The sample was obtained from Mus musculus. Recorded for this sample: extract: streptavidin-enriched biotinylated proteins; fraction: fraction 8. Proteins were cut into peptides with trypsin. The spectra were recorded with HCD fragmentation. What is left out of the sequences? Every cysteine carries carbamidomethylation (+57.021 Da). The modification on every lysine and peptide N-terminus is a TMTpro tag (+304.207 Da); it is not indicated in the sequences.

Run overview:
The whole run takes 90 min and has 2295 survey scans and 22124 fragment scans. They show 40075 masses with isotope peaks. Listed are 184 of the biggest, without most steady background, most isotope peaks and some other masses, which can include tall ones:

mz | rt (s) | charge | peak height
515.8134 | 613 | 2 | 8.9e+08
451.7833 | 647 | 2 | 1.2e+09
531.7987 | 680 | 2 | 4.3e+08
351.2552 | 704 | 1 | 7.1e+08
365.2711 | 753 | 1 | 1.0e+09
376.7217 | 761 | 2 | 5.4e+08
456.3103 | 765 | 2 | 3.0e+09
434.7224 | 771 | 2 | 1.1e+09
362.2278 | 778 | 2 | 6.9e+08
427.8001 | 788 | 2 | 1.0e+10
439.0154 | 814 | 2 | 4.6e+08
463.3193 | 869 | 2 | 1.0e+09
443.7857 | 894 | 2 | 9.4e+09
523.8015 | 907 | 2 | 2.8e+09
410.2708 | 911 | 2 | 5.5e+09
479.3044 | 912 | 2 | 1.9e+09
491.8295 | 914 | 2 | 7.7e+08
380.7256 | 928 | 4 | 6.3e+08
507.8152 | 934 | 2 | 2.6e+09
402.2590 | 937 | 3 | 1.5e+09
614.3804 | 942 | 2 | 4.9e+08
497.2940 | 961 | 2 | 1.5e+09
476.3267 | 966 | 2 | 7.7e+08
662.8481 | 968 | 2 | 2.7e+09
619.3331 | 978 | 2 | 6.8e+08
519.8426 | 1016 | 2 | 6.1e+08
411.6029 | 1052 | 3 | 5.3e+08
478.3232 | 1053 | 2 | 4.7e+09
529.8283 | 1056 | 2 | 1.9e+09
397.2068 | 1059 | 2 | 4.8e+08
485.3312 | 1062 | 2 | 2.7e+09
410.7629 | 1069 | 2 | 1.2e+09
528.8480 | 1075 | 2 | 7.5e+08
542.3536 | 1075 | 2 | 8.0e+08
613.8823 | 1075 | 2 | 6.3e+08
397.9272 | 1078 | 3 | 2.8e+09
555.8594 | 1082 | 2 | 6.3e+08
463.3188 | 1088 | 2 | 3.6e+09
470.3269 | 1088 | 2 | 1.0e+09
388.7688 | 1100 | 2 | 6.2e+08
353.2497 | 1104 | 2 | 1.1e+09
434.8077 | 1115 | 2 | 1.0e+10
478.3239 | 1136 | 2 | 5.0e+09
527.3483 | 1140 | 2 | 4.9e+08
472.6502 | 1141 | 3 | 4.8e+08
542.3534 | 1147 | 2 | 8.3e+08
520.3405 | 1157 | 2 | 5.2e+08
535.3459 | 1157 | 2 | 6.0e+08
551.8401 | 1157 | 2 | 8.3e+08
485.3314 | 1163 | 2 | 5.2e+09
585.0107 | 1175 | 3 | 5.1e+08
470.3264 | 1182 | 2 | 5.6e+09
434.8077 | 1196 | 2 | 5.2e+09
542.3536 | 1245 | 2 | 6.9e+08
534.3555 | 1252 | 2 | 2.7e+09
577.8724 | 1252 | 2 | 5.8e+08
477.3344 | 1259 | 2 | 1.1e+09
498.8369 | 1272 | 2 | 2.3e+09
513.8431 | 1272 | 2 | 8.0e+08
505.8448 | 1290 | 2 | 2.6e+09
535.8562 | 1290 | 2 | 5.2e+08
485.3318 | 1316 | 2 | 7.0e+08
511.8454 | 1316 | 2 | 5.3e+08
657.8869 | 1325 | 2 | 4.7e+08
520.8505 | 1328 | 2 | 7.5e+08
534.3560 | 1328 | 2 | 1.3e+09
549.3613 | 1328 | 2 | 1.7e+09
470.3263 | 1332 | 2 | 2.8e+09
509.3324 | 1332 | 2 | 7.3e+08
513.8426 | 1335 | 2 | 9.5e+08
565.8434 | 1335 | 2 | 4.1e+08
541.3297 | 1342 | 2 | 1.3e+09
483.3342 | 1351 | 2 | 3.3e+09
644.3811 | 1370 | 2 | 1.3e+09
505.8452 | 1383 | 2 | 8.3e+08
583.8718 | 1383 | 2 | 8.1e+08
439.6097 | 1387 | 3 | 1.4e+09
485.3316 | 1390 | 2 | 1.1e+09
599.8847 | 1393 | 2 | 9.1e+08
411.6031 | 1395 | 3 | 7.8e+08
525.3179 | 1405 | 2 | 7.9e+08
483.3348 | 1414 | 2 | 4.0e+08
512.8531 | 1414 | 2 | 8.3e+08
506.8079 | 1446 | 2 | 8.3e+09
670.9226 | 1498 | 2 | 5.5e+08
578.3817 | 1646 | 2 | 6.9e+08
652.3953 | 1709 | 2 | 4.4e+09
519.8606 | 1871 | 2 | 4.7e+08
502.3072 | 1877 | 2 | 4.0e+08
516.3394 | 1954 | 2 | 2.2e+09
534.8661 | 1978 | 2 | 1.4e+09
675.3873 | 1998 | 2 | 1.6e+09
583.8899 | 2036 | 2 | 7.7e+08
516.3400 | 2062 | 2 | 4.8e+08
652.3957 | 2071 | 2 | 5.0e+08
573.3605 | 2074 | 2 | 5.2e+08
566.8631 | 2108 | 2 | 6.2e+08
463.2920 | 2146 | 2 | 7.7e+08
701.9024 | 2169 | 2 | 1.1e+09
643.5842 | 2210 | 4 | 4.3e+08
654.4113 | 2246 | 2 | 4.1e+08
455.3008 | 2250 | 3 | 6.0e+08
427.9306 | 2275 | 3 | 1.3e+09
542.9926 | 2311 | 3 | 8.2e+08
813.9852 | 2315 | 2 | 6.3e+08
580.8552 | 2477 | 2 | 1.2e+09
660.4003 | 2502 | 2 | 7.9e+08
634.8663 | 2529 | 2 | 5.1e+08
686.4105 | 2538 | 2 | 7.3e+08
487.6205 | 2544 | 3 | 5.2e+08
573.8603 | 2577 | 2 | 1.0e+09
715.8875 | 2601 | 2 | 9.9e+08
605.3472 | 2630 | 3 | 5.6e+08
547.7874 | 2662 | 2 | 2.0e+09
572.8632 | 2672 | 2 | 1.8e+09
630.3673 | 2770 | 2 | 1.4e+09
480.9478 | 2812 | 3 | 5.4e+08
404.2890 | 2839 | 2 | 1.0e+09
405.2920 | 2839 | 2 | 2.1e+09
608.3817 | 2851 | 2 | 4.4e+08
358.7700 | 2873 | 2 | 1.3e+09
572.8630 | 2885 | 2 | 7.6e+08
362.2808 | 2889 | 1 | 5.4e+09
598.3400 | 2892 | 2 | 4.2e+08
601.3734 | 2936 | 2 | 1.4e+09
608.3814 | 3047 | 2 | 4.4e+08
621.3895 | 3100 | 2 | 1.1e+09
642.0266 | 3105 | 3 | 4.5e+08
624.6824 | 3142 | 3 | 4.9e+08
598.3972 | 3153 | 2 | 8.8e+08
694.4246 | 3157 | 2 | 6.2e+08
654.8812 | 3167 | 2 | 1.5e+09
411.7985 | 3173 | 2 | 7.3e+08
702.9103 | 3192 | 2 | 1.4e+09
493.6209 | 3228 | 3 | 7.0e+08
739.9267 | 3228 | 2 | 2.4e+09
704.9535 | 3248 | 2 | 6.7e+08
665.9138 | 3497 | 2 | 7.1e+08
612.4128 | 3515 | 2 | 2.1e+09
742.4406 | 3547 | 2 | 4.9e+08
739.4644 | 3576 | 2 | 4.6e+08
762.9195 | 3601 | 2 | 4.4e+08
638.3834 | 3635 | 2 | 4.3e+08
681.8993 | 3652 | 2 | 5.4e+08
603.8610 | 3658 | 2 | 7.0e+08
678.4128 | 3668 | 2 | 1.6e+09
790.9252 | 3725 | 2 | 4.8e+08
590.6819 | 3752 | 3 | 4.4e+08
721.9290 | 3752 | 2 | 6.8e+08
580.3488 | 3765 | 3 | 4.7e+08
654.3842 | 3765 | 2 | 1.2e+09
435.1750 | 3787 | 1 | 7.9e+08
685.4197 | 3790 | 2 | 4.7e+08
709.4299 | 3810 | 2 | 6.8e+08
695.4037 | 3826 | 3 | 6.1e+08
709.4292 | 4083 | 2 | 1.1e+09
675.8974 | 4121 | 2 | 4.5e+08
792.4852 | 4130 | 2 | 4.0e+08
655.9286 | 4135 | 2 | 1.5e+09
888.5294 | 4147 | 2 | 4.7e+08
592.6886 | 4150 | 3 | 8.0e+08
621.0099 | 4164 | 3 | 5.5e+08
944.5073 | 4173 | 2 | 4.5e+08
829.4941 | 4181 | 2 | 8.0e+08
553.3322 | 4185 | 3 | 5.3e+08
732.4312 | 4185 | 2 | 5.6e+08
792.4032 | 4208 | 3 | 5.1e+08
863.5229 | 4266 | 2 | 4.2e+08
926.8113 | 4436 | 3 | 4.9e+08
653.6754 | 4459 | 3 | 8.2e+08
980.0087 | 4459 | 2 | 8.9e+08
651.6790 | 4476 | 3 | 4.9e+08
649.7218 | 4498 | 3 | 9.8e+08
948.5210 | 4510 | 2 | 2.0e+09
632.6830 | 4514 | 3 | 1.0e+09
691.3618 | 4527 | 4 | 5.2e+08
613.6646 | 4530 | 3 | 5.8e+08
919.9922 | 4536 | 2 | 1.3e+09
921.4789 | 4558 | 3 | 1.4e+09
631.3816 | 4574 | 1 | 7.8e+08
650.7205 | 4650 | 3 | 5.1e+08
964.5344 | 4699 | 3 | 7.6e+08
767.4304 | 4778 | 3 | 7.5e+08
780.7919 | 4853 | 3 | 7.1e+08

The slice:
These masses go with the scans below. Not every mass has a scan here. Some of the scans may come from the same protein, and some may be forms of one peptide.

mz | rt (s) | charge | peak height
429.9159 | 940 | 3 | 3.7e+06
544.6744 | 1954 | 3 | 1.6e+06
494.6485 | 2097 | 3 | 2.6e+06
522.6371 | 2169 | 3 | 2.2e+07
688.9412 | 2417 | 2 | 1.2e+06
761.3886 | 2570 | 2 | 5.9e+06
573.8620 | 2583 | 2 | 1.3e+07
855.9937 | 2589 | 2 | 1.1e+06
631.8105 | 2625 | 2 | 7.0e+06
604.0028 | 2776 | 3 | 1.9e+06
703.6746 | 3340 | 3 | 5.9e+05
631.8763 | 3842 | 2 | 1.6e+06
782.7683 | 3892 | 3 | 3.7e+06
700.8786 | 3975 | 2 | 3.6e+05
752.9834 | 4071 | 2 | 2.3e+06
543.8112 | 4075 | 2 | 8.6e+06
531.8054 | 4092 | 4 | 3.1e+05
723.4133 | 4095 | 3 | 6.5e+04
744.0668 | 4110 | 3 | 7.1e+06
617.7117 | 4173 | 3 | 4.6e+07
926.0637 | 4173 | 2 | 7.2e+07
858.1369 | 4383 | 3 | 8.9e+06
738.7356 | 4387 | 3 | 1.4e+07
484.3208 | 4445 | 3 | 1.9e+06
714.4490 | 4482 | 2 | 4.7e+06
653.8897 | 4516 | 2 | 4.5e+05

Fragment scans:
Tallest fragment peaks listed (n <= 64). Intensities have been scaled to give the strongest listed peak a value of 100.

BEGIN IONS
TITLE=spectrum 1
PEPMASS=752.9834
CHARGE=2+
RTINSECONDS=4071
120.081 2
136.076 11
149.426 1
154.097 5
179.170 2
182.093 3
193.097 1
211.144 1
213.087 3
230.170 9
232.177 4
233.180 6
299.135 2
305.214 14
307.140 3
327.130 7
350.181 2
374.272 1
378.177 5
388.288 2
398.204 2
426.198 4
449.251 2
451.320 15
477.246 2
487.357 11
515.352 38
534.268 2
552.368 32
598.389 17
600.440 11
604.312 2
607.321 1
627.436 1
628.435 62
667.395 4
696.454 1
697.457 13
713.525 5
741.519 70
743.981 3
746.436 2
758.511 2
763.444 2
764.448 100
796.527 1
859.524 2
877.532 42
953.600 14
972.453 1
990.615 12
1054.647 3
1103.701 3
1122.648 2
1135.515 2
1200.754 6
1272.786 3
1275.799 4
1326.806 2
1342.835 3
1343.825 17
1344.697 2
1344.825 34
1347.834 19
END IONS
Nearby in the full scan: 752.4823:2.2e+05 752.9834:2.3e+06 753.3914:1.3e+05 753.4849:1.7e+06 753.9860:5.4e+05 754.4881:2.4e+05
Proposed peptide: PLILPDTK (prob. 90%)
Annotated peaks: int. LP = 211.144 | int. PD = 213.087 | whole tag = 305.214 | a1 = 374.272 | y1 = 451.320 | a2 = 487.357 | b2 = 515.352 | y2 = 552.368 | a3 = 600.440 | b3 = 628.435 | y3 = 667.395 | a4 = 713.525 | b4 = 741.519 | precursor-H2O++ = 743.981 | y4-H2O = 746.436 | y4 = 764.448 | y5-H2O = 859.524 | y5 = 877.532 | b6 = 953.600 | y6 = 990.615 | b7 = 1054.647 | y7 = 1103.701

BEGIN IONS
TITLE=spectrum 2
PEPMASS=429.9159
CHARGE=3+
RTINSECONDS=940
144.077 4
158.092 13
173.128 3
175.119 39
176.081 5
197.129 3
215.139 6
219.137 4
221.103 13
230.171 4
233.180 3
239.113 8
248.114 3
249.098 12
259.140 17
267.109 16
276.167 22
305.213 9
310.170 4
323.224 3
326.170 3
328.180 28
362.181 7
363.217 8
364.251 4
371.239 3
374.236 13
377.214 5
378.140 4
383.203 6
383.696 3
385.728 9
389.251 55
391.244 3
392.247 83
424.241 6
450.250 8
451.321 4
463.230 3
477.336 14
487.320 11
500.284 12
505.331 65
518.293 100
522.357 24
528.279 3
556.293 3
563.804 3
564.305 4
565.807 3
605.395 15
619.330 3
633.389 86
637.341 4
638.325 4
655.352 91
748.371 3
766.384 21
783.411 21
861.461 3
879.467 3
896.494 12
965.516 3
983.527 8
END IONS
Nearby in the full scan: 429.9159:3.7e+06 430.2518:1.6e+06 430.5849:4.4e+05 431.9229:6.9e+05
Proposed peptide: SLQHEITR (prob. 99%)
Annotated peaks: y1-NH3 = 158.092 | y1 = 175.119 | int. IT-H2O = 197.129 | int. IT = 215.139 | int. HE-CO = 239.113 | int. HE-H2O = 249.098 | y2-NH3 = 259.140 | int. HE = 267.109 | y2 = 276.167 | whole tag = 305.213 | y5++ = 328.180 | a1 = 364.251 | y3-H2O = 371.239 | b4-NH3++ = 377.214 | y6-H2O++ = 383.203 | y6-NH3++ = 383.696 | b4++ = 385.728 | y3 = 389.251 | b1 = 392.247 | precursor-NH3+++ = 424.241 | b5++ = 450.250 | a2 = 477.336 | b2-H2O = 487.320 | y4-H2O = 500.284 | b2 = 505.331 | y4 = 518.293 | a3 = 605.395 | b3 = 633.389 | y5-H2O = 637.341 | y5-NH3 = 638.325 | y5 = 655.352 | y6-NH3 = 766.384 | y6 = 783.411 | y7-NH3 = 879.467 | y7 = 896.494

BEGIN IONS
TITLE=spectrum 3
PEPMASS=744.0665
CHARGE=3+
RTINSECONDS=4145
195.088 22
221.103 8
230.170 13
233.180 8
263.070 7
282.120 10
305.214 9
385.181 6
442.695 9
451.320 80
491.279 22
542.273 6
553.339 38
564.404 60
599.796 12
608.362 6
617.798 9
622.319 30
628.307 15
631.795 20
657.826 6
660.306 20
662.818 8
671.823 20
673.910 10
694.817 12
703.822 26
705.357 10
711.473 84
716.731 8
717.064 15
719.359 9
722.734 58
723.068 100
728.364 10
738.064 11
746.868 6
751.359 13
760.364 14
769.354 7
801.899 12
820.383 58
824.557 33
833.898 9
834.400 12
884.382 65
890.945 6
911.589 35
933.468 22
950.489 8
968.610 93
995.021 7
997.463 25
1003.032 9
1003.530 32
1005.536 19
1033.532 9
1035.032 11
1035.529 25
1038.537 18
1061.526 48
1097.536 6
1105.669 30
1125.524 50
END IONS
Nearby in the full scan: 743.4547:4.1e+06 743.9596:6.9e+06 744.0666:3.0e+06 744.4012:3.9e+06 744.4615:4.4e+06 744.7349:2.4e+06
Proposed peptide: GEMM[Oxidation]DLQHGSLFLK (prob. 98%)
Annotated peaks: int. HG = 195.088 | int. M[Oxidation]D = 263.070 | int. HGS = 282.120 | whole tag = 305.214 | y1 = 451.320 | b2 = 491.279 | y7++ = 553.339 | y2 = 564.404 | y8-H2O++ = 608.362 | b3 = 622.319 | b8++ = 631.795 | b9++ = 660.306 | y9++ = 673.910 | b10-H2O++ = 694.817 | b10++ = 703.822 | b4-CH4SO = 705.357 | y3 = 711.473 | precursor-CH4SO+++ = 722.734 | precursor-CH4SO+++ isotope = 723.068 | precursor-H2O+++ = 738.064 | b11-H2O++ = 751.359 | b11++ = 760.364 | b4 = 769.354 | b5-CH4SO = 820.383 | y4 = 824.557 | b12++ = 833.898 | b12++ isotope = 834.400 | b5 = 884.382 | y5 = 911.589 | b6-CH4SO = 933.468 | y6 = 968.610 | b6 = 997.463 | b7-CH4SO = 1061.526 | a7 = 1097.536 | y7 = 1105.669 | b7 = 1125.524

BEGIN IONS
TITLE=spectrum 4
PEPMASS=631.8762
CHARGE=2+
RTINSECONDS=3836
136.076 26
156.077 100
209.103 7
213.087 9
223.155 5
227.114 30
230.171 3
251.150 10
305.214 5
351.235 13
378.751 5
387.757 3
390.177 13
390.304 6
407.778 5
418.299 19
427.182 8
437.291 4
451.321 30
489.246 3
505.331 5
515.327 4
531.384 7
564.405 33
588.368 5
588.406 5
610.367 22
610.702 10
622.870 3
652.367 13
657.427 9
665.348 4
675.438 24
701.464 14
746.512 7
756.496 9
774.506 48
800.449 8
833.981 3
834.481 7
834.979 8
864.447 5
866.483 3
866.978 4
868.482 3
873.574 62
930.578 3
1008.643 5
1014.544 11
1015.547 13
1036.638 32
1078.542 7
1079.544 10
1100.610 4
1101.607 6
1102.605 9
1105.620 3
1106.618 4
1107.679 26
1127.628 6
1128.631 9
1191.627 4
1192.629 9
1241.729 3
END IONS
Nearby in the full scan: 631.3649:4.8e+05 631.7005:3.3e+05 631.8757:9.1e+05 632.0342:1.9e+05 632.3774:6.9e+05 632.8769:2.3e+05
Proposed peptide: LLGSVVYAH (prob. 99%)
Annotated peaks: imm Y = 136.076 | y1 = 156.077 | y2-H2O = 209.103 | y2 = 227.114 | whole tag = 305.214 | y3 = 390.177 | a1 = 390.304 | b1 = 418.299 | y4 = 489.246 | b2 = 531.384 | b3 = 588.406 | precursor-H2O++ = 622.870 | b4-H2O = 657.427 | b4 = 675.438 | a5 = 746.512 | b5-H2O = 756.496 | b5 = 774.506 | b6 = 873.574 | a7 = 1008.643 | b7 = 1036.638 | b8 = 1107.679

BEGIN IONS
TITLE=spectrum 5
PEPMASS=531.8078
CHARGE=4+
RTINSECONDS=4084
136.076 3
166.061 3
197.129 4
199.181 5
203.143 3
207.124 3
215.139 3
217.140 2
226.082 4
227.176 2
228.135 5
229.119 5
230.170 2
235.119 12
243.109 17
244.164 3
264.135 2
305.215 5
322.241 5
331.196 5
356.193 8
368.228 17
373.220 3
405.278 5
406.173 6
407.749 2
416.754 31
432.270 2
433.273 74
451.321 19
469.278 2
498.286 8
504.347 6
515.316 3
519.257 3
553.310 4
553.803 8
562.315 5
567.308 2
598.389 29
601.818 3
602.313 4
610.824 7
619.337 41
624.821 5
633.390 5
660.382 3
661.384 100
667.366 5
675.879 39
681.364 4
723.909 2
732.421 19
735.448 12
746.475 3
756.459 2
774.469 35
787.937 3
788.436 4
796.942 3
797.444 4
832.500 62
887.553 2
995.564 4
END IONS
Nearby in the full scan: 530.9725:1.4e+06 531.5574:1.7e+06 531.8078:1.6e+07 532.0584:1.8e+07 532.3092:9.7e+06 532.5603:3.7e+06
Proposed peptide: QVEILNQYPHFK (prob. 99%)
Annotated peaks: imm Y = 136.076 | int. IL-CO = 199.181 | int. PH-CO = 207.124 | int. IL = 227.176 | int. LN = 228.135 | int. VE = 229.119 | int. PH = 235.119 | int. NQ = 243.109 | whole tag = 305.215 | int. LNQ = 356.193 | y3++ = 368.228 | a1 = 405.278 | int. NQY = 406.173 | y4++ = 416.754 | b1 = 433.273 | y1 = 451.321 | int. ILNQ = 469.278 | y5++ = 498.286 | a2 = 504.347 | b2-NH3 = 515.316 | int. LNQY = 519.257 | y6-NH3++ = 553.803 | y6++ = 562.315 | y2 = 598.389 | y7-NH3++ = 610.824 | y7++ = 619.337 | a3 = 633.390 | b3 = 661.384 | y8-NH3++ = 667.366 | y8++ = 675.879 | y9-NH3++ = 723.909 | y9++ = 732.421 | y3 = 735.448 | a4 = 746.475 | b4-H2O = 756.459 | b4 = 774.469 | y10-H2O++ = 787.937 | y10-NH3++ = 788.436 | y10++ = 796.942 | y10++ isotope = 797.444 | y4 = 832.500 | b5 = 887.553 | y5 = 995.564

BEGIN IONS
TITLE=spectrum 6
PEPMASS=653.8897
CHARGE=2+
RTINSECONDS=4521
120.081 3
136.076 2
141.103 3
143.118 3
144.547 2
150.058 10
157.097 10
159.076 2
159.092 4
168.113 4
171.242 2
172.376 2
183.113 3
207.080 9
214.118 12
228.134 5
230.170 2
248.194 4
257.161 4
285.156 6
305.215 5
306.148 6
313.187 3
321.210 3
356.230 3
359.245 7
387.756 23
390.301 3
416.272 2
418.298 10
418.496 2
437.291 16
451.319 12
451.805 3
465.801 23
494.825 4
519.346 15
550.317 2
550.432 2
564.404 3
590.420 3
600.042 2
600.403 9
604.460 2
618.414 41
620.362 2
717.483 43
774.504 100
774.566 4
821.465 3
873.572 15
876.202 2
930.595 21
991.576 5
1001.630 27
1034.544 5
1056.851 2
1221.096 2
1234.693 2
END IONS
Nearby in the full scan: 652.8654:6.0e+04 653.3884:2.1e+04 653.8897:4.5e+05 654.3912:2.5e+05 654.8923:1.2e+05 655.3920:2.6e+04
Proposed peptide: ITVVGVGAVGM (prob. 99%)
Annotated peaks: y1 = 150.058 | int. VG = 157.097 | y2 = 207.080 | int. GVG = 214.118 | int. VGA = 228.134 | int. GVGA = 285.156 | whole tag = 305.215 | y3 = 306.148 | int. VGVG = 313.187 | a1 = 390.301 | b1 = 418.298 | b2 = 519.346 | a3 = 590.420 | b3-H2O = 600.403 | b3 = 618.414 | b4 = 717.483 | b5 = 774.504 | b6 = 873.572 | b7 = 930.595 | b8 = 1001.630

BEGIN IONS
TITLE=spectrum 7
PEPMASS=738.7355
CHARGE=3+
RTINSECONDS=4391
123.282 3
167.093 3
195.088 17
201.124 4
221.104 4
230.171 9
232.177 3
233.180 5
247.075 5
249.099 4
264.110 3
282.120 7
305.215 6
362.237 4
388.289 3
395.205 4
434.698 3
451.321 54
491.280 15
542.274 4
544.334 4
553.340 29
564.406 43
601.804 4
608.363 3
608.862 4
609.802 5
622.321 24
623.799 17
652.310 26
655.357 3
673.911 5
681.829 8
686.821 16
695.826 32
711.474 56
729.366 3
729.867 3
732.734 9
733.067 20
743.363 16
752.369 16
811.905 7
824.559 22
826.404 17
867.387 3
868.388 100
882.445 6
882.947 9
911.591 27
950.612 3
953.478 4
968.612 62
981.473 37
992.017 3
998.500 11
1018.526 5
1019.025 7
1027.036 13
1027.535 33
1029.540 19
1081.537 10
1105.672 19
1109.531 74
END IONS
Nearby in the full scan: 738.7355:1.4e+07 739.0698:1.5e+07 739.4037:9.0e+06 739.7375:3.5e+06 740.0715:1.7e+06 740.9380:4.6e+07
Compared with scan 3, the neutral mass is about 15.99 Da lighter. Shared peaks include scan 3's y2, y3, y4, y5, y6, y7, y7++ and y9++. Shifted by that mass, divided by the ion's charge: scan 3's b5 to 868.388, b6 to 981.473, b7 to 1109.531, b8++ to 623.799, b9++ to 652.310.
Proposed peptide: GEMMDLQHGSLFLK (prob. 99%)
Annotated peaks: int. HG-CO = 167.093 | int. HG = 195.088 | int. SL = 201.124 | int. MD = 247.075 | int. HGS-H2O = 264.110 | int. HGS = 282.120 | whole tag = 305.215 | b1 = 362.237 | int. HGSL = 395.205 | y1 = 451.321 | b2 = 491.280 | y7-H2O++ = 544.334 | y7++ = 553.340 | y2 = 564.406 | y8-H2O++ = 608.363 | y8-NH3++ = 608.862 | b3 = 622.321 | b8++ = 623.799 | b9++ = 652.310 | y9++ = 673.911 | b10-H2O++ = 686.821 | b10++ = 695.826 | y3 = 711.474 | precursor-H2O+++ = 732.734 | precursor-NH3+++ = 733.067 | b11-H2O++ = 743.363 | b11++ = 752.369 | y4 = 824.559 | b5 = 868.388 | b13++ = 882.445 | b13++ isotope = 882.947 | y5 = 911.591 | a6 = 953.478 | y6 = 968.612 | b6 = 981.473 | a7 = 1081.537 | y7 = 1105.672 | b7 = 1109.531

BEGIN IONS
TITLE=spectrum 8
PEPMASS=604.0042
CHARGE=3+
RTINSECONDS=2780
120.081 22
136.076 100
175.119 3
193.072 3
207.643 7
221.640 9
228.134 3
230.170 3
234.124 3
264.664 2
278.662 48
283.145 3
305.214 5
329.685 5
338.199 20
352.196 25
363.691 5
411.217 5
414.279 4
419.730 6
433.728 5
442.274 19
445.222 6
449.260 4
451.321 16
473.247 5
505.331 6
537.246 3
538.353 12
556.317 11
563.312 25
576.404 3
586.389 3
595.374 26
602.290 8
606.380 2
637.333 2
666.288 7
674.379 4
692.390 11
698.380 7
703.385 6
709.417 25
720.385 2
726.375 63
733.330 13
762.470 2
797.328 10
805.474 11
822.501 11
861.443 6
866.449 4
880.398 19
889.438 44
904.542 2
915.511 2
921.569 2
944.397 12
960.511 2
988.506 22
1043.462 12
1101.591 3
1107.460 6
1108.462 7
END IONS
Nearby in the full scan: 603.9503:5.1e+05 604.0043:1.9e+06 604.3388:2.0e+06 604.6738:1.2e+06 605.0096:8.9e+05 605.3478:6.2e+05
Proposed peptide: SGNYYVLNGSK (prob. 99%)
Annotated peaks: imm Y = 136.076 | int. LN = 228.134 | whole tag = 305.214 | y1 = 451.321 | y2 = 538.353 | b3 = 563.312 | y3 = 595.374 | y4-NH3 = 692.390 | a4 = 698.380 | y4 = 709.417 | b4 = 726.375 | y5-NH3 = 805.474 | y5 = 822.501 | a5 = 861.443 | b5 = 889.438 | y6-NH3 = 904.542 | y6 = 921.569 | a6 = 960.511 | b6 = 988.506 | b7 = 1101.591
Apparently also in the isolation window: HNFYFMEM[Oxidation]NTR, 3+, precursor 603.95. Ions: y1 = 175.119 | y4 = 537.246 | b2 = 556.317 | y5 = 666.288 | b3 = 703.385 | y6 = 797.328 | b4 = 866.449 | y7 = 944.397 | y8 = 1107.460

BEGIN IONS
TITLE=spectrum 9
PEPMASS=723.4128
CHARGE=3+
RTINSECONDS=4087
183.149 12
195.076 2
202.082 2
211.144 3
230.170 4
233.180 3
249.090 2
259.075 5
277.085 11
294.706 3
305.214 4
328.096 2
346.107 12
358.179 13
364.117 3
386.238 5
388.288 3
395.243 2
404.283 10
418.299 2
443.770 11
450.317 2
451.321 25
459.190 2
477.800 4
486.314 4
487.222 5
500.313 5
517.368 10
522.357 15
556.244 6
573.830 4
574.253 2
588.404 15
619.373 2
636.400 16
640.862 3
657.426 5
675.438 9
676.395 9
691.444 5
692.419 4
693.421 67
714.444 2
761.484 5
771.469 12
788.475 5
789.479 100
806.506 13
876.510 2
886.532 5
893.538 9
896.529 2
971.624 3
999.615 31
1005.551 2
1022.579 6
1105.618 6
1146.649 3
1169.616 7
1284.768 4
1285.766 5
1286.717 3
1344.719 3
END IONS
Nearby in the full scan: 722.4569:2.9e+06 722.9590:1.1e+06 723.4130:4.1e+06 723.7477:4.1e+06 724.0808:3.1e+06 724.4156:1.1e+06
Proposed peptide: VLASNPIM[Oxidation]ESIGNAK (prob. 99%)
Annotated peaks: int. PI-CO = 183.149 | int. SN = 202.082 | int. PI = 211.144 | int. M[Oxidation]E-CO = 249.090 | int. M[Oxidation]E-H2O = 259.075 | int. M[Oxidation]E = 277.085 | whole tag = 305.214 | int. M[Oxidation]ES-H2O = 346.107 | int. PIM[Oxidation] = 358.179 | int. M[Oxidation]ES = 364.117 | y5-NH3++ = 395.243 | b1 = 404.283 | y1 = 451.321 | int. PIM[Oxidation]E = 487.222 | b2 = 517.368 | y2 = 522.357 | int. PIM[Oxidation]ES = 574.253 | b3 = 588.404 | y3-NH3 = 619.373 | y3 = 636.400 | b4-H2O = 657.426 | b4 = 675.438 | y4-NH3 = 676.395 | y4 = 693.421 | a5 = 761.484 | b5-H2O = 771.469 | b5 = 789.479 | y5 = 806.506 | y6-NH3 = 876.510 | b6 = 886.532 | y6 = 893.538 | a7 = 971.624 | b7 = 999.615 | y7-NH3 = 1005.551 | y7 = 1022.579 | y8-CH4SO = 1105.618 | b8 = 1146.649 | y8 = 1169.616 | b10-H2O = 1344.719

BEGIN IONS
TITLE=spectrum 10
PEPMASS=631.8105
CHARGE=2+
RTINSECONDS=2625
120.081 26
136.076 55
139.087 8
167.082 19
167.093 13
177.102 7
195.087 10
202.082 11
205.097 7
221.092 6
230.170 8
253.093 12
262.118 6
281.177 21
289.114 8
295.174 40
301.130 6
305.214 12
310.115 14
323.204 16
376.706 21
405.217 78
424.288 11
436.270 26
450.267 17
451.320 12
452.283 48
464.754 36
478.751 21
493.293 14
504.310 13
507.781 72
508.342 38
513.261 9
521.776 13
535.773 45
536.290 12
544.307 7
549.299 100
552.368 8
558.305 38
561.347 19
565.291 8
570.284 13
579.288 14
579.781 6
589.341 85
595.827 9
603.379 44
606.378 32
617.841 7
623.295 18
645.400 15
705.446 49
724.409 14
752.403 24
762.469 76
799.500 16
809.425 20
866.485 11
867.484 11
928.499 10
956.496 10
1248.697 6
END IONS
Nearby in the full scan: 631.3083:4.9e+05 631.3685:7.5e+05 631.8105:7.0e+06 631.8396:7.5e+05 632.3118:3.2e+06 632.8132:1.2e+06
Proposed peptide: FHYGFNSS (prob. 99%)
Annotated peaks: imm F = 120.081 | imm Y = 136.076 | y3-H2O = 289.114 | whole tag = 305.214 | b4++ = 405.217 | a1 = 424.288 | b1 = 452.283 | b5++ = 478.751 | b6++ = 535.773 | a2 = 561.347 | b7-H2O++ = 570.284 | b7++ = 579.288 | b2 = 589.341 | precursor-NH3++ = 623.295 | a3 = 724.409 | b3 = 752.403 | b4 = 809.425 | a5 = 928.499 | b5 = 956.496

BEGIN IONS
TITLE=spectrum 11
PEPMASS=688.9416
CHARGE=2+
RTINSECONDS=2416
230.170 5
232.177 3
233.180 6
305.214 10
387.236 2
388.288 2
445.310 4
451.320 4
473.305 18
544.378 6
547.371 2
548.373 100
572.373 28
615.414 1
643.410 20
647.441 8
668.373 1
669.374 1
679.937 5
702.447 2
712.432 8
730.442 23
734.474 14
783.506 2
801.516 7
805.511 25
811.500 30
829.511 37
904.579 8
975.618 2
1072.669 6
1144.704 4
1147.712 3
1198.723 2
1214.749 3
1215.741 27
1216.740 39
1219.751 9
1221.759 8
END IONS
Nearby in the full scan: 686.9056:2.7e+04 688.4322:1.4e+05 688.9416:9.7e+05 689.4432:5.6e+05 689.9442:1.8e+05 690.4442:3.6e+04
Proposed peptide: PAVASVPK (prob. 99%)
Annotated peaks: whole tag = 305.214 | a2 = 445.310 | y1 = 451.320 | b2 = 473.305 | a3 = 544.378 | y2 = 548.373 | b3 = 572.373 | a4 = 615.414 | b4 = 643.410 | y3 = 647.441 | precursor-H2O++ = 679.937 | a5 = 702.447 | b5-H2O = 712.432 | b5 = 730.442 | y4 = 734.474 | a6 = 801.516 | y5 = 805.511 | b6-H2O = 811.500 | b6 = 829.511 | y6 = 904.579 | y7 = 975.618

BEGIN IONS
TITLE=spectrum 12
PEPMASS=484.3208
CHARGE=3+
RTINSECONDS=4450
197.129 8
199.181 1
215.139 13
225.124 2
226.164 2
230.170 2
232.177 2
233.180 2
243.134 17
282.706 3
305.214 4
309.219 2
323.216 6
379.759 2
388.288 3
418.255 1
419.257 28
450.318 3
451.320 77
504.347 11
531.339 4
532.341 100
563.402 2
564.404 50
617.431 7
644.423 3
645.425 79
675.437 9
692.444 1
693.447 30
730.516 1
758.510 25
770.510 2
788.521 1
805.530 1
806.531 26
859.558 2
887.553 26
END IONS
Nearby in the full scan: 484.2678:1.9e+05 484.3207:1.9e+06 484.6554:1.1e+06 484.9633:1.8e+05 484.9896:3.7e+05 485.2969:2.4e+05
Proposed peptide: NLILELK (prob. 99%)
Annotated peaks: int. LE-CO = 215.139 | int. LE-H2O = 225.124 | y1++ = 226.164 | int. LE = 243.134 | y2++ = 282.706 | whole tag = 305.214 | b1 = 419.257 | y1 = 451.320 | a2 = 504.347 | b2 = 532.341 | y2 = 564.404 | a3 = 617.431 | b3 = 645.425 | y3-H2O = 675.437 | y3 = 693.447 | a4 = 730.516 | b4 = 758.510 | y4-H2O = 788.521 | y4 = 806.531 | a5 = 859.558 | b5 = 887.553

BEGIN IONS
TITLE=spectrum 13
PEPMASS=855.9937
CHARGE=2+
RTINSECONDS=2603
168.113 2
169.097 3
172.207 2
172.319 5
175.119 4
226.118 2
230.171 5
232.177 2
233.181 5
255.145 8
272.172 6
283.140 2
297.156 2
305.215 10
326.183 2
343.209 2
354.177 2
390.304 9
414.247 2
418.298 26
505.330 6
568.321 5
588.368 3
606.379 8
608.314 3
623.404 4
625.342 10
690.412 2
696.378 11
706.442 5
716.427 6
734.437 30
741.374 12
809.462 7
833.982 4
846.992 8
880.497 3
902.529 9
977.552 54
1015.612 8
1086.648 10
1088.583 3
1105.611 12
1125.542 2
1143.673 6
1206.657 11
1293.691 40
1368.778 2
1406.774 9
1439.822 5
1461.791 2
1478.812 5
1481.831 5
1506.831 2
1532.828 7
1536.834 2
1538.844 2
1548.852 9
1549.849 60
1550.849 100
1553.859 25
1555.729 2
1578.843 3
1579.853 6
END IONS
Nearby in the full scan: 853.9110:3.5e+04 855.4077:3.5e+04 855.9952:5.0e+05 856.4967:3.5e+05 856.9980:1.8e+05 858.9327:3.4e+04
Proposed peptide: LSTQPALAGPGAAPR (prob. 99%)
Annotated peaks: int. PA = 169.097 | y1 = 175.119 | int. QP = 226.118 | y2-NH3 = 255.145 | y2 = 272.172 | int. AGPG = 283.140 | int. QPA = 297.156 | whole tag = 305.215 | y3-NH3 = 326.183 | y3 = 343.209 | a1 = 390.304 | y4 = 414.247 | b1 = 418.298 | b2 = 505.330 | y6 = 568.321 | b3-H2O = 588.368 | b3 = 606.379 | y7-NH3 = 608.314 | y7 = 625.342 | y8 = 696.378 | a4 = 706.442 | b4-H2O = 716.427 | b4 = 734.437 | y9 = 809.462 | precursor-H2O++ = 846.992 | y10 = 880.497 | b6 = 902.529 | y11 = 977.552 | b7 = 1015.612 | b8 = 1086.648 | y12-NH3 = 1088.583 | y12 = 1105.611 | b9 = 1143.673 | y13 = 1206.657 | y14 = 1293.691 | b12 = 1368.778 | b13 = 1439.822

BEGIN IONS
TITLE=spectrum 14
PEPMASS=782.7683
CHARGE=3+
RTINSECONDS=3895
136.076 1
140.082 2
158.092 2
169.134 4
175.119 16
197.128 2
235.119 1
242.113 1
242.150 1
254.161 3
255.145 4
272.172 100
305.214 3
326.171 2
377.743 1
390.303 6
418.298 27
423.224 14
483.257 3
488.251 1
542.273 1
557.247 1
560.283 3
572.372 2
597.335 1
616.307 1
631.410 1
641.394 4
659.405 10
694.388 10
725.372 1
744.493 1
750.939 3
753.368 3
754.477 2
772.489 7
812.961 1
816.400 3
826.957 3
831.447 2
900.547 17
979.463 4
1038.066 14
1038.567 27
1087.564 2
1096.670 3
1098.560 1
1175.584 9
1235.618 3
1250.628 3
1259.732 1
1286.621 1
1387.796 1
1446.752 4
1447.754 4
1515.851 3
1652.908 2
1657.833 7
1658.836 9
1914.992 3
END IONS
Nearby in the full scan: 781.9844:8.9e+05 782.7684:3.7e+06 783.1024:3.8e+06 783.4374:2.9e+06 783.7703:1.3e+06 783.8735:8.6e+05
Proposed peptide: LPGSIQPVYGAQHPPLDPR (prob. 99%)
Annotated peaks: imm Y = 136.076 | y1-NH3 = 158.092 | int. PV-CO = 169.134 | y1 = 175.119 | int. PV = 197.128 | int. HP = 235.119 | int. PGS = 242.113 | int. IQ = 242.150 | y2-H2O = 254.161 | y2-NH3 = 255.145 | y2 = 272.172 | whole tag = 305.214 | int. PLD = 326.171 | a1 = 390.303 | b1 = 418.298 | int. PPLD = 423.224 | y4-NH3 = 483.257 | int. QPVY = 488.251 | b3 = 572.372 | y5 = 597.335 | int. PVYGAQ = 616.307 | a4 = 631.410 | b4-H2O = 641.394 | b4 = 659.405 | y6 = 694.388 | a5 = 744.493 | b5-H2O = 754.477 | b5 = 772.489 | b13++ = 826.957 | y7 = 831.447 | b6 = 900.547 | b17++ = 1038.066 | b17++ isotope = 1038.567 | y10 = 1087.564 | b8 = 1096.670 | y11 = 1250.628 | b9 = 1259.732 | b11 = 1387.796 | y13 = 1446.752 | y13 isotope = 1447.754 | b12 = 1515.851 | b13 = 1652.908

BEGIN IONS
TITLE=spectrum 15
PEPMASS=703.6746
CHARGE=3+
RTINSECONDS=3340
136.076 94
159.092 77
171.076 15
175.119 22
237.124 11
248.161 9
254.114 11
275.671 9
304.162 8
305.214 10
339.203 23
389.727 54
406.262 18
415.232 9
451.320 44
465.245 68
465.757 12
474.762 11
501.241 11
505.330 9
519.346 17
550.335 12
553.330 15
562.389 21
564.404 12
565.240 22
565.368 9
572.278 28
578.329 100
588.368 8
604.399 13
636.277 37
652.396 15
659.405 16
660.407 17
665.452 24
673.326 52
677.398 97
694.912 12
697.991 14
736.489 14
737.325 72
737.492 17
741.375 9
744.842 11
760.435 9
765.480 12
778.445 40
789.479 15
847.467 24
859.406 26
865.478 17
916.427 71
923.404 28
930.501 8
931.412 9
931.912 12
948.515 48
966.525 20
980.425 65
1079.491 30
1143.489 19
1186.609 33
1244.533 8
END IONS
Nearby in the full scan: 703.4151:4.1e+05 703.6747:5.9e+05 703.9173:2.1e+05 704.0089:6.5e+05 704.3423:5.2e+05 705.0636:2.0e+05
Proposed peptide: CIVTSTYGWTANM[Oxidation]ER (prob. 99%)
Annotated peaks: imm Y = 136.076 | imm W = 159.092 | y1 = 175.119 | y2 = 304.162 | whole tag = 305.214 | b1 = 465.245 | y4-CH4SO = 501.241 | a2 = 550.335 | y4 = 565.240 | y5-CH4SO = 572.278 | b2 = 578.329 | y5 = 636.277 | y6-CH4SO = 673.326 | b3 = 677.398 | precursor-NH3+++ = 697.991 | y6 = 737.325 | b4-H2O = 760.435 | b4 = 778.445 | b5-H2O = 847.467 | y7-CH4SO = 859.406 | b5 = 865.478 | y8-CH4SO = 916.427 | y7 = 923.404 | b6-H2O = 948.515 | b6 = 966.525 | y8 = 980.425 | y9-CH4SO = 1079.491 | y9 = 1143.489 | b8 = 1186.609 | y10 = 1244.533

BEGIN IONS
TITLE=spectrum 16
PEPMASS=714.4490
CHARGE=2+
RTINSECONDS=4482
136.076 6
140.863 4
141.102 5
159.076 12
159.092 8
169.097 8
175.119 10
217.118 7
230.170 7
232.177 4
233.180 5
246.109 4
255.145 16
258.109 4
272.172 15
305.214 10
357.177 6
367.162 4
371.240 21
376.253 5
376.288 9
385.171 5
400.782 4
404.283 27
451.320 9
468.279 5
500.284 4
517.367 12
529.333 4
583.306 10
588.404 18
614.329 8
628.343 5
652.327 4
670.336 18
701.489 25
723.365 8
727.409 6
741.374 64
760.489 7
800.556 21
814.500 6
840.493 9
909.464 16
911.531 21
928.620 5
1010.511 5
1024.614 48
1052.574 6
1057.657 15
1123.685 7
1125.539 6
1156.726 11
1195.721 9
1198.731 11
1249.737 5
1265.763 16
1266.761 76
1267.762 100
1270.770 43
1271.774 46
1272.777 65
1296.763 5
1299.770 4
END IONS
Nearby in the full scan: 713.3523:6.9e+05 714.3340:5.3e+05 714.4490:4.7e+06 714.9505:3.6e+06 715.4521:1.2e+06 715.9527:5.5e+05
Proposed peptide: VLALVQEVPR (prob. 99%)
Annotated peaks: y1 = 175.119 | y2-NH3 = 255.145 | y2 = 272.172 | whole tag = 305.214 | int. VQE = 357.177 | y3 = 371.240 | a1 = 376.288 | b1 = 404.283 | y4 = 500.284 | b2 = 517.367 | b3 = 588.404 | y5 = 628.343 | b4 = 701.489 | y6 = 727.409 | b5 = 800.556 | y7 = 840.493 | y8 = 911.531 | b6 = 928.620 | y9 = 1024.614 | b7 = 1057.657 | b8 = 1156.726

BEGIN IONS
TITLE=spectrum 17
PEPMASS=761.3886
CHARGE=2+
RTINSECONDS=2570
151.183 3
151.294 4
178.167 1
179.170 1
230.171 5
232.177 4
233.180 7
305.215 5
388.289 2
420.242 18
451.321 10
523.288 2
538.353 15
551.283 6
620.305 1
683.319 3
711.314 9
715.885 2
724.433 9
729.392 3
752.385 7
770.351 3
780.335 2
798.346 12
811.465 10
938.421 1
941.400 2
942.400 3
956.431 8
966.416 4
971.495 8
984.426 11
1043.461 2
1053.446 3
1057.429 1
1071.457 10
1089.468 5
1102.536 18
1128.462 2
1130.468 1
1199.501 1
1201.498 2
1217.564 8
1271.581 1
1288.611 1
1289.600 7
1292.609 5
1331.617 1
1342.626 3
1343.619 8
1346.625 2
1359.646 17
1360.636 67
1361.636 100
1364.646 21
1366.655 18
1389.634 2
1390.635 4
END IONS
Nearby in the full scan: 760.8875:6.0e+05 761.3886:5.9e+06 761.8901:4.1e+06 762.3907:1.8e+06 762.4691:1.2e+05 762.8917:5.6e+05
Proposed peptide: DMCSWSK (prob. 99%)
Annotated peaks: whole tag = 305.215 | b1 = 420.242 | y1 = 451.321 | a2 = 523.288 | y2 = 538.353 | b2 = 551.283 | a3 = 683.319 | b3 = 711.314 | y3 = 724.433 | precursor-H2O++ = 752.385 | a4 = 770.351 | b4-H2O = 780.335 | b4 = 798.346 | y4 = 811.465 | a5 = 956.431 | b5-H2O = 966.416 | y5 = 971.495 | b5 = 984.426 | a6 = 1043.461 | b6-H2O = 1053.446 | b6 = 1071.457 | y6 = 1102.536

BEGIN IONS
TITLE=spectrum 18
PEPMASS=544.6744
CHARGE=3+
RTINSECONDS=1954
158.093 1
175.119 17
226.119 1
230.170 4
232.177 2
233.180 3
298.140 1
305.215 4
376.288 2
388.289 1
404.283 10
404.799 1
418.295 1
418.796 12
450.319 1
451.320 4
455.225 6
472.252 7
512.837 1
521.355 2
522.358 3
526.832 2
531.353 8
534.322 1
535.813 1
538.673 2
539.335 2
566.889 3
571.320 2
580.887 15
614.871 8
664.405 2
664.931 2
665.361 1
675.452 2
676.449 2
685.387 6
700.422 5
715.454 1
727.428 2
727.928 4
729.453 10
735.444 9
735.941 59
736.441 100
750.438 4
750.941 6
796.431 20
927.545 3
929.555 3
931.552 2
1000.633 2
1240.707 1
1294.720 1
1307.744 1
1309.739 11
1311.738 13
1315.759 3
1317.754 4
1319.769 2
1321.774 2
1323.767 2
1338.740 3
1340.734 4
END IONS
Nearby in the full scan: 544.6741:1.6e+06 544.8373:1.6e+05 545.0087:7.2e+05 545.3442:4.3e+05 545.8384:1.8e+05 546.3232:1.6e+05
Proposed peptide: VKPQVPAER (prob. 99%)
Annotated peaks: y1-NH3 = 158.093 | y1 = 175.119 | int. PAE = 298.140 | whole tag = 305.215 | a1 = 376.288 | b1 = 404.283 | b2++ = 418.796 | y4-NH3 = 455.225 | y4 = 472.252 | b4++ = 531.353 | precursor-H2O+++ = 538.673 | y5 = 571.320 | b5++ = 580.887 | y8++ = 614.871 | b7++ = 664.931 | b8++ = 729.453 | y7 = 796.431

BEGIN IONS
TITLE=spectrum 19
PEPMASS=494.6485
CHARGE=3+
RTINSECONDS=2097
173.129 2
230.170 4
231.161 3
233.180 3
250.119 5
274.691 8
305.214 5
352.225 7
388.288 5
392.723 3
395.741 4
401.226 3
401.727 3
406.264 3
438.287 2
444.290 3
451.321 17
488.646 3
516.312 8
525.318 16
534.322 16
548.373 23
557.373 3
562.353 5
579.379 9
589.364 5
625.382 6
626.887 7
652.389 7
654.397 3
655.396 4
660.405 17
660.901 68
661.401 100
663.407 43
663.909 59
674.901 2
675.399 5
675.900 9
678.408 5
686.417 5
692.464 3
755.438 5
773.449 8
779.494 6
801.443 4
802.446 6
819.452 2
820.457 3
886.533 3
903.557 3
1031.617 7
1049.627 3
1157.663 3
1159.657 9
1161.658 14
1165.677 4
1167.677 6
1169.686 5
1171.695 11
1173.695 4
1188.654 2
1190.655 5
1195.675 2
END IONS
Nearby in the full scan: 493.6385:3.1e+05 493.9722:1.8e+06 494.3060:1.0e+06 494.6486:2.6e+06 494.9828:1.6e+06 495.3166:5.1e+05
Proposed peptide: RLESIQK (prob. 80%); alternatively RIESLQK (prob. 10%)
The I/L forms fit the peaks equally well.
Annotated peaks, assuming the first: b1++ = 231.161 | whole tag = 305.214 | b3++ = 352.225 | b4++ = 395.741 | y1 = 451.321 | precursor-H2O+++ = 488.646 | b6++ = 516.312 | b2-NH3 = 557.373 | y2-NH3 = 562.353 | y2 = 579.379 | b3-NH3 = 686.417 | y3 = 692.464 | b4-NH3 = 773.449 | y4 = 779.494 | b5-NH3 = 886.533 | b5 = 903.557 | b6 = 1031.617

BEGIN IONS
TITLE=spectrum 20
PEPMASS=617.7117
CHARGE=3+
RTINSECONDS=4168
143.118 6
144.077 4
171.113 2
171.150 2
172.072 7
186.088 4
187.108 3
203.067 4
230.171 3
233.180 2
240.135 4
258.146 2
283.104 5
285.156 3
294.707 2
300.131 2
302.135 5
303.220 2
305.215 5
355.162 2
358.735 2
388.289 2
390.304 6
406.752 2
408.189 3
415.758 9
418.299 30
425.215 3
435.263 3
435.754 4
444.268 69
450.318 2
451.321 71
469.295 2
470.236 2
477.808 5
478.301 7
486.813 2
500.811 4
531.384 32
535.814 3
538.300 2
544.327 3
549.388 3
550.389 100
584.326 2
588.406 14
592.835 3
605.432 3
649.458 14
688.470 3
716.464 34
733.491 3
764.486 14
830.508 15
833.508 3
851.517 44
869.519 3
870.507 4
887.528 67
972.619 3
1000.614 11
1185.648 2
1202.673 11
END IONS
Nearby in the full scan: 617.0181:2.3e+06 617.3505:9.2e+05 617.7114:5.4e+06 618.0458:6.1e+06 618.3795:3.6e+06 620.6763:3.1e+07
Proposed peptide: ILGQNGISDVVK (prob. 99%)
Annotated peaks: int. LG-CO = 143.118 | int. NG-CO = 144.077 | int. LG = 171.113 | int. NG = 172.072 | int. GQ = 186.088 | int. SD = 203.067 | int. GIS-H2O = 240.135 | int. GIS = 258.146 | int. NGI = 285.156 | int. GQN = 300.131 | int. SDV = 302.135 | whole tag = 305.215 | a1 = 390.304 | b1 = 418.299 | y1 = 451.321 | b2 = 531.384 | y2 = 550.389 | b3 = 588.406 | y3 = 649.458 | a4 = 688.470 | b4 = 716.464 | y4 = 764.486 | b5 = 830.508 | y5-H2O = 833.508 | y5 = 851.517 | b6-H2O = 869.519 | b6-NH3 = 870.507 | b6 = 887.528 | a7 = 972.619 | b7 = 1000.614 | b9-NH3 = 1185.648 | b9 = 1202.673

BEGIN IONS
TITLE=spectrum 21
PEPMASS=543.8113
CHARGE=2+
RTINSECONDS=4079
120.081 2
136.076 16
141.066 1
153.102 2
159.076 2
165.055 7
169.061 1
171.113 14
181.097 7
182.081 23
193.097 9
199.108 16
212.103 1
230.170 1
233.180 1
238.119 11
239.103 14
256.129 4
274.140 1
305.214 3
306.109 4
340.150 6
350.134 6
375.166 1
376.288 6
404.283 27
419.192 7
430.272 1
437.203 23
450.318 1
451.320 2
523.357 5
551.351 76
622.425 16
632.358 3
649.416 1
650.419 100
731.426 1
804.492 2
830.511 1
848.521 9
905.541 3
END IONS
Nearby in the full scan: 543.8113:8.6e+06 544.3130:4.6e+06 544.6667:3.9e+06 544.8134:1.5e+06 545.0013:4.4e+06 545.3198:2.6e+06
Proposed peptide: VFVPTGY (prob. 99%)
Annotated peaks: imm F = 120.081 | imm Y = 136.076 | int. TG-H2O = 141.066 | int. TG = 159.076 | int. PT-CO = 171.113 | int. PT-H2O = 181.097 | y1 = 182.081 | int. PT = 199.108 | int. PTG-H2O = 238.119 | y2 = 239.103 | int. PTG = 256.129 | whole tag = 305.214 | y3 = 340.150 | a1 = 376.288 | b1 = 404.283 | y4-H2O = 419.192 | y4 = 437.203 | a2 = 523.357 | b2 = 551.351 | a3 = 622.425 | b3 = 650.419 | b5-H2O = 830.511 | b5 = 848.521 | b6 = 905.541

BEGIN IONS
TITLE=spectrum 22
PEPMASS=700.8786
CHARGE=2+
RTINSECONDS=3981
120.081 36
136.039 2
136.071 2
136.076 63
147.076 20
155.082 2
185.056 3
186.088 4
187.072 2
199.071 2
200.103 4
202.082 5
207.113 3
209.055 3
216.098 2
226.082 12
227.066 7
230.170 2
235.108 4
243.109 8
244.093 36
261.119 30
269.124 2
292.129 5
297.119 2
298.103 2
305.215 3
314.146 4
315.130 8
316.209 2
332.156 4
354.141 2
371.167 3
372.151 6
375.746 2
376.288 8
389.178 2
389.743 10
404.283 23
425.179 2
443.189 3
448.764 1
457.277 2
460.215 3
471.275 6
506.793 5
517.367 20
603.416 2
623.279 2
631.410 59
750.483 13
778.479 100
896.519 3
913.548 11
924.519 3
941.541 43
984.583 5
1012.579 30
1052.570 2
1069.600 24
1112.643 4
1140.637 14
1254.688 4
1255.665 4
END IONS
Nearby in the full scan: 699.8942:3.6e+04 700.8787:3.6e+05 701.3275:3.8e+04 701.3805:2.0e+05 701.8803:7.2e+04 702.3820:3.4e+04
Proposed peptide: VINFYAGANQ (prob. 99%)
Annotated peaks: imm F = 120.081 | imm Y = 136.076 | y1 = 147.076 | int. AN = 186.088 | int. AGA = 200.103 | int. YA-CO = 207.113 | int. YA = 235.108 | y2-H2O = 243.109 | y2-NH3 = 244.093 | y2 = 261.119 | int. YAG = 292.129 | whole tag = 305.215 | y3-H2O = 314.146 | y3-NH3 = 315.130 | y3 = 332.156 | y4-H2O = 371.167 | y4-NH3 = 372.151 | a1 = 376.288 | y4 = 389.178 | b1 = 404.283 | int. NFY = 425.179 | y5-NH3 = 443.189 | y5 = 460.215 | b2 = 517.367 | a3 = 603.416 | y6 = 623.279 | b3 = 631.410 | a4 = 750.483 | b4 = 778.479 | a5 = 913.548 | b5-NH3 = 924.519 | b5 = 941.541 | a6 = 984.583 | b6 = 1012.579 | b7-NH3 = 1052.570 | b7 = 1069.600 | a8 = 1112.643 | b8 = 1140.637 | b9 = 1254.688

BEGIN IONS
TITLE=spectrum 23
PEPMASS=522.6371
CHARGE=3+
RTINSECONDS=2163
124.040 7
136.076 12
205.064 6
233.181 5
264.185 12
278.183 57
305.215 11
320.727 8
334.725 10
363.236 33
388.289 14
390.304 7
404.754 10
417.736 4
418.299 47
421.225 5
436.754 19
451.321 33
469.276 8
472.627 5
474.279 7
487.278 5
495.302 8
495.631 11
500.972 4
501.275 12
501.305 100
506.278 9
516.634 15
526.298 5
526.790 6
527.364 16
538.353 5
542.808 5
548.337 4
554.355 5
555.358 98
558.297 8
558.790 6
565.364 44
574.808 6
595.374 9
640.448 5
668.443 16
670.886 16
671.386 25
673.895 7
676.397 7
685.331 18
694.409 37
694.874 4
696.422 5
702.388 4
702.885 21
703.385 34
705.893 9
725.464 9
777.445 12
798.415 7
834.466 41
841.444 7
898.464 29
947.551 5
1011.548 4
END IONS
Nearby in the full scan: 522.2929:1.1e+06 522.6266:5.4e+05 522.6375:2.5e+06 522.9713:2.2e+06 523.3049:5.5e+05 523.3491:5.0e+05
Proposed peptide: LHIGM[Oxidation]ENK (prob. 99%)
Annotated peaks: int. GM[Oxidation] = 205.064 | b2++ = 278.183 | whole tag = 305.215 | b3++ = 334.725 | b4++ = 363.236 | a1 = 390.304 | b1 = 418.299 | y4++ = 421.225 | b5++ = 436.754 | y1 = 451.321 | y6-CH4SO++ = 474.279 | b6++ = 501.275 | precursor-CH4SO+++ = 501.305 | y6++ = 506.278 | precursor-H2O+++ = 516.634 | a2 = 527.364 | y7-CH4SO++ = 542.808 | y2-NH3 = 548.337 | b2 = 555.358 | b7++ = 558.297 | y2 = 565.364 | y7++ = 574.808 | a3 = 640.448 | b3 = 668.443 | y3-H2O = 676.397 | y3 = 694.409 | b4 = 725.464 | y4-CH4SO = 777.445 | y5-CH4SO = 834.466 | y4 = 841.444 | y5 = 898.464 | y6-CH4SO = 947.551 | y6 = 1011.548

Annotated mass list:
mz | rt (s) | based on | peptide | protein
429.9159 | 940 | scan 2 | SLQHEITR | Myo5a
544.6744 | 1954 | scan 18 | VKPQVPAER | Usp8
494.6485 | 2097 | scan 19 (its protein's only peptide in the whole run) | RLESIQK (I or L uncertain) | Pex1 (or a close relative) (rests on one peptide)
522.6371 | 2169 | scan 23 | LHIGM[Oxidation]ENK | Myo5a
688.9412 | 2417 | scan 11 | PAVASVPK | Usp8
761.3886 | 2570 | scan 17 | DMCSWSK | Myo5a
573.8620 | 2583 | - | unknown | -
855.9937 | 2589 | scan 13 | LSTQPALAGPGAAPR | Usp8
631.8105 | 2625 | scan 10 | FHYGFNSS | Ephx1
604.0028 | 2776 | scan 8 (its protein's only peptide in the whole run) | SGNYYVLNGSK | Acadsb (rests on one peptide)
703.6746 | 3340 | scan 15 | CIVTSTYGWTANM[Oxidation]ER | Hsp90aa1 (or a close relative)
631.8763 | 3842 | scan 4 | LLGSVVYAH | Kcnq2 (or a close relative)
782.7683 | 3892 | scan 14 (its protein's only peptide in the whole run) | LPGSIQPVYGAQHPPLDPR | Tbc1d22b (rests on one peptide)
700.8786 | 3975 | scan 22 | VINFYAGANQ | Atp1b2
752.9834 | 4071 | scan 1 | PLILPDTK | -
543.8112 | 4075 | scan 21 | VFVPTGY | Ephx1
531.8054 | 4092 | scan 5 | QVEILNQYPHFK | Ephx1
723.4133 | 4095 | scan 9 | VLASNPIM[Oxidation]ESIGNAK | Myo5a
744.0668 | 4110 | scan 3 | GEMM[Oxidation]DLQHGSLFLK | Ldha
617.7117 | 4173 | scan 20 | ILGQNGISDVVK | Ldha
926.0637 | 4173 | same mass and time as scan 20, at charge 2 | ILGQNGISDVVK | Ldha
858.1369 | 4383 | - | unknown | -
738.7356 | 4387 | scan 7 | GEMMDLQHGSLFLK | Ldha
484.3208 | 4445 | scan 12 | NLILELK | Myo5a
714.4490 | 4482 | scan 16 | VLALVQEVPR | Pik3r4
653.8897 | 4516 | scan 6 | ITVVGVGAVGM | Ldha

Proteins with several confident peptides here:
- Scans 2, 9, 12, 17 and 23: 5 peptides of Unconventional myosin-Va (Myo5a, Q99104). These scans cover residues 196-210, 921-928, 1373-1380, 1488-1494 and 1707-1713 of its 1853 residues.
- Scans 3, 6, 7 and 20: 3 peptides of L-lactate dehydrogenase A chain (Ldha, P06151). These scans cover residues 23-33, 60-73 and 294-305 of its 332 residues.
- Scans 5, 10 and 21: 3 peptides of Epoxide hydrolase 1 (Ephx1, Q9D379). These scans cover residues 81-88, 106-117 and 392-398 of its 455 residues.
- Scans 11, 13 and 18: 3 peptides of Ubiquitin carboxyl-terminal hydrolase 8 (Usp8, Q80U87). These scans cover residues 2-9, 374-388 and 660-668 of its 1080 residues.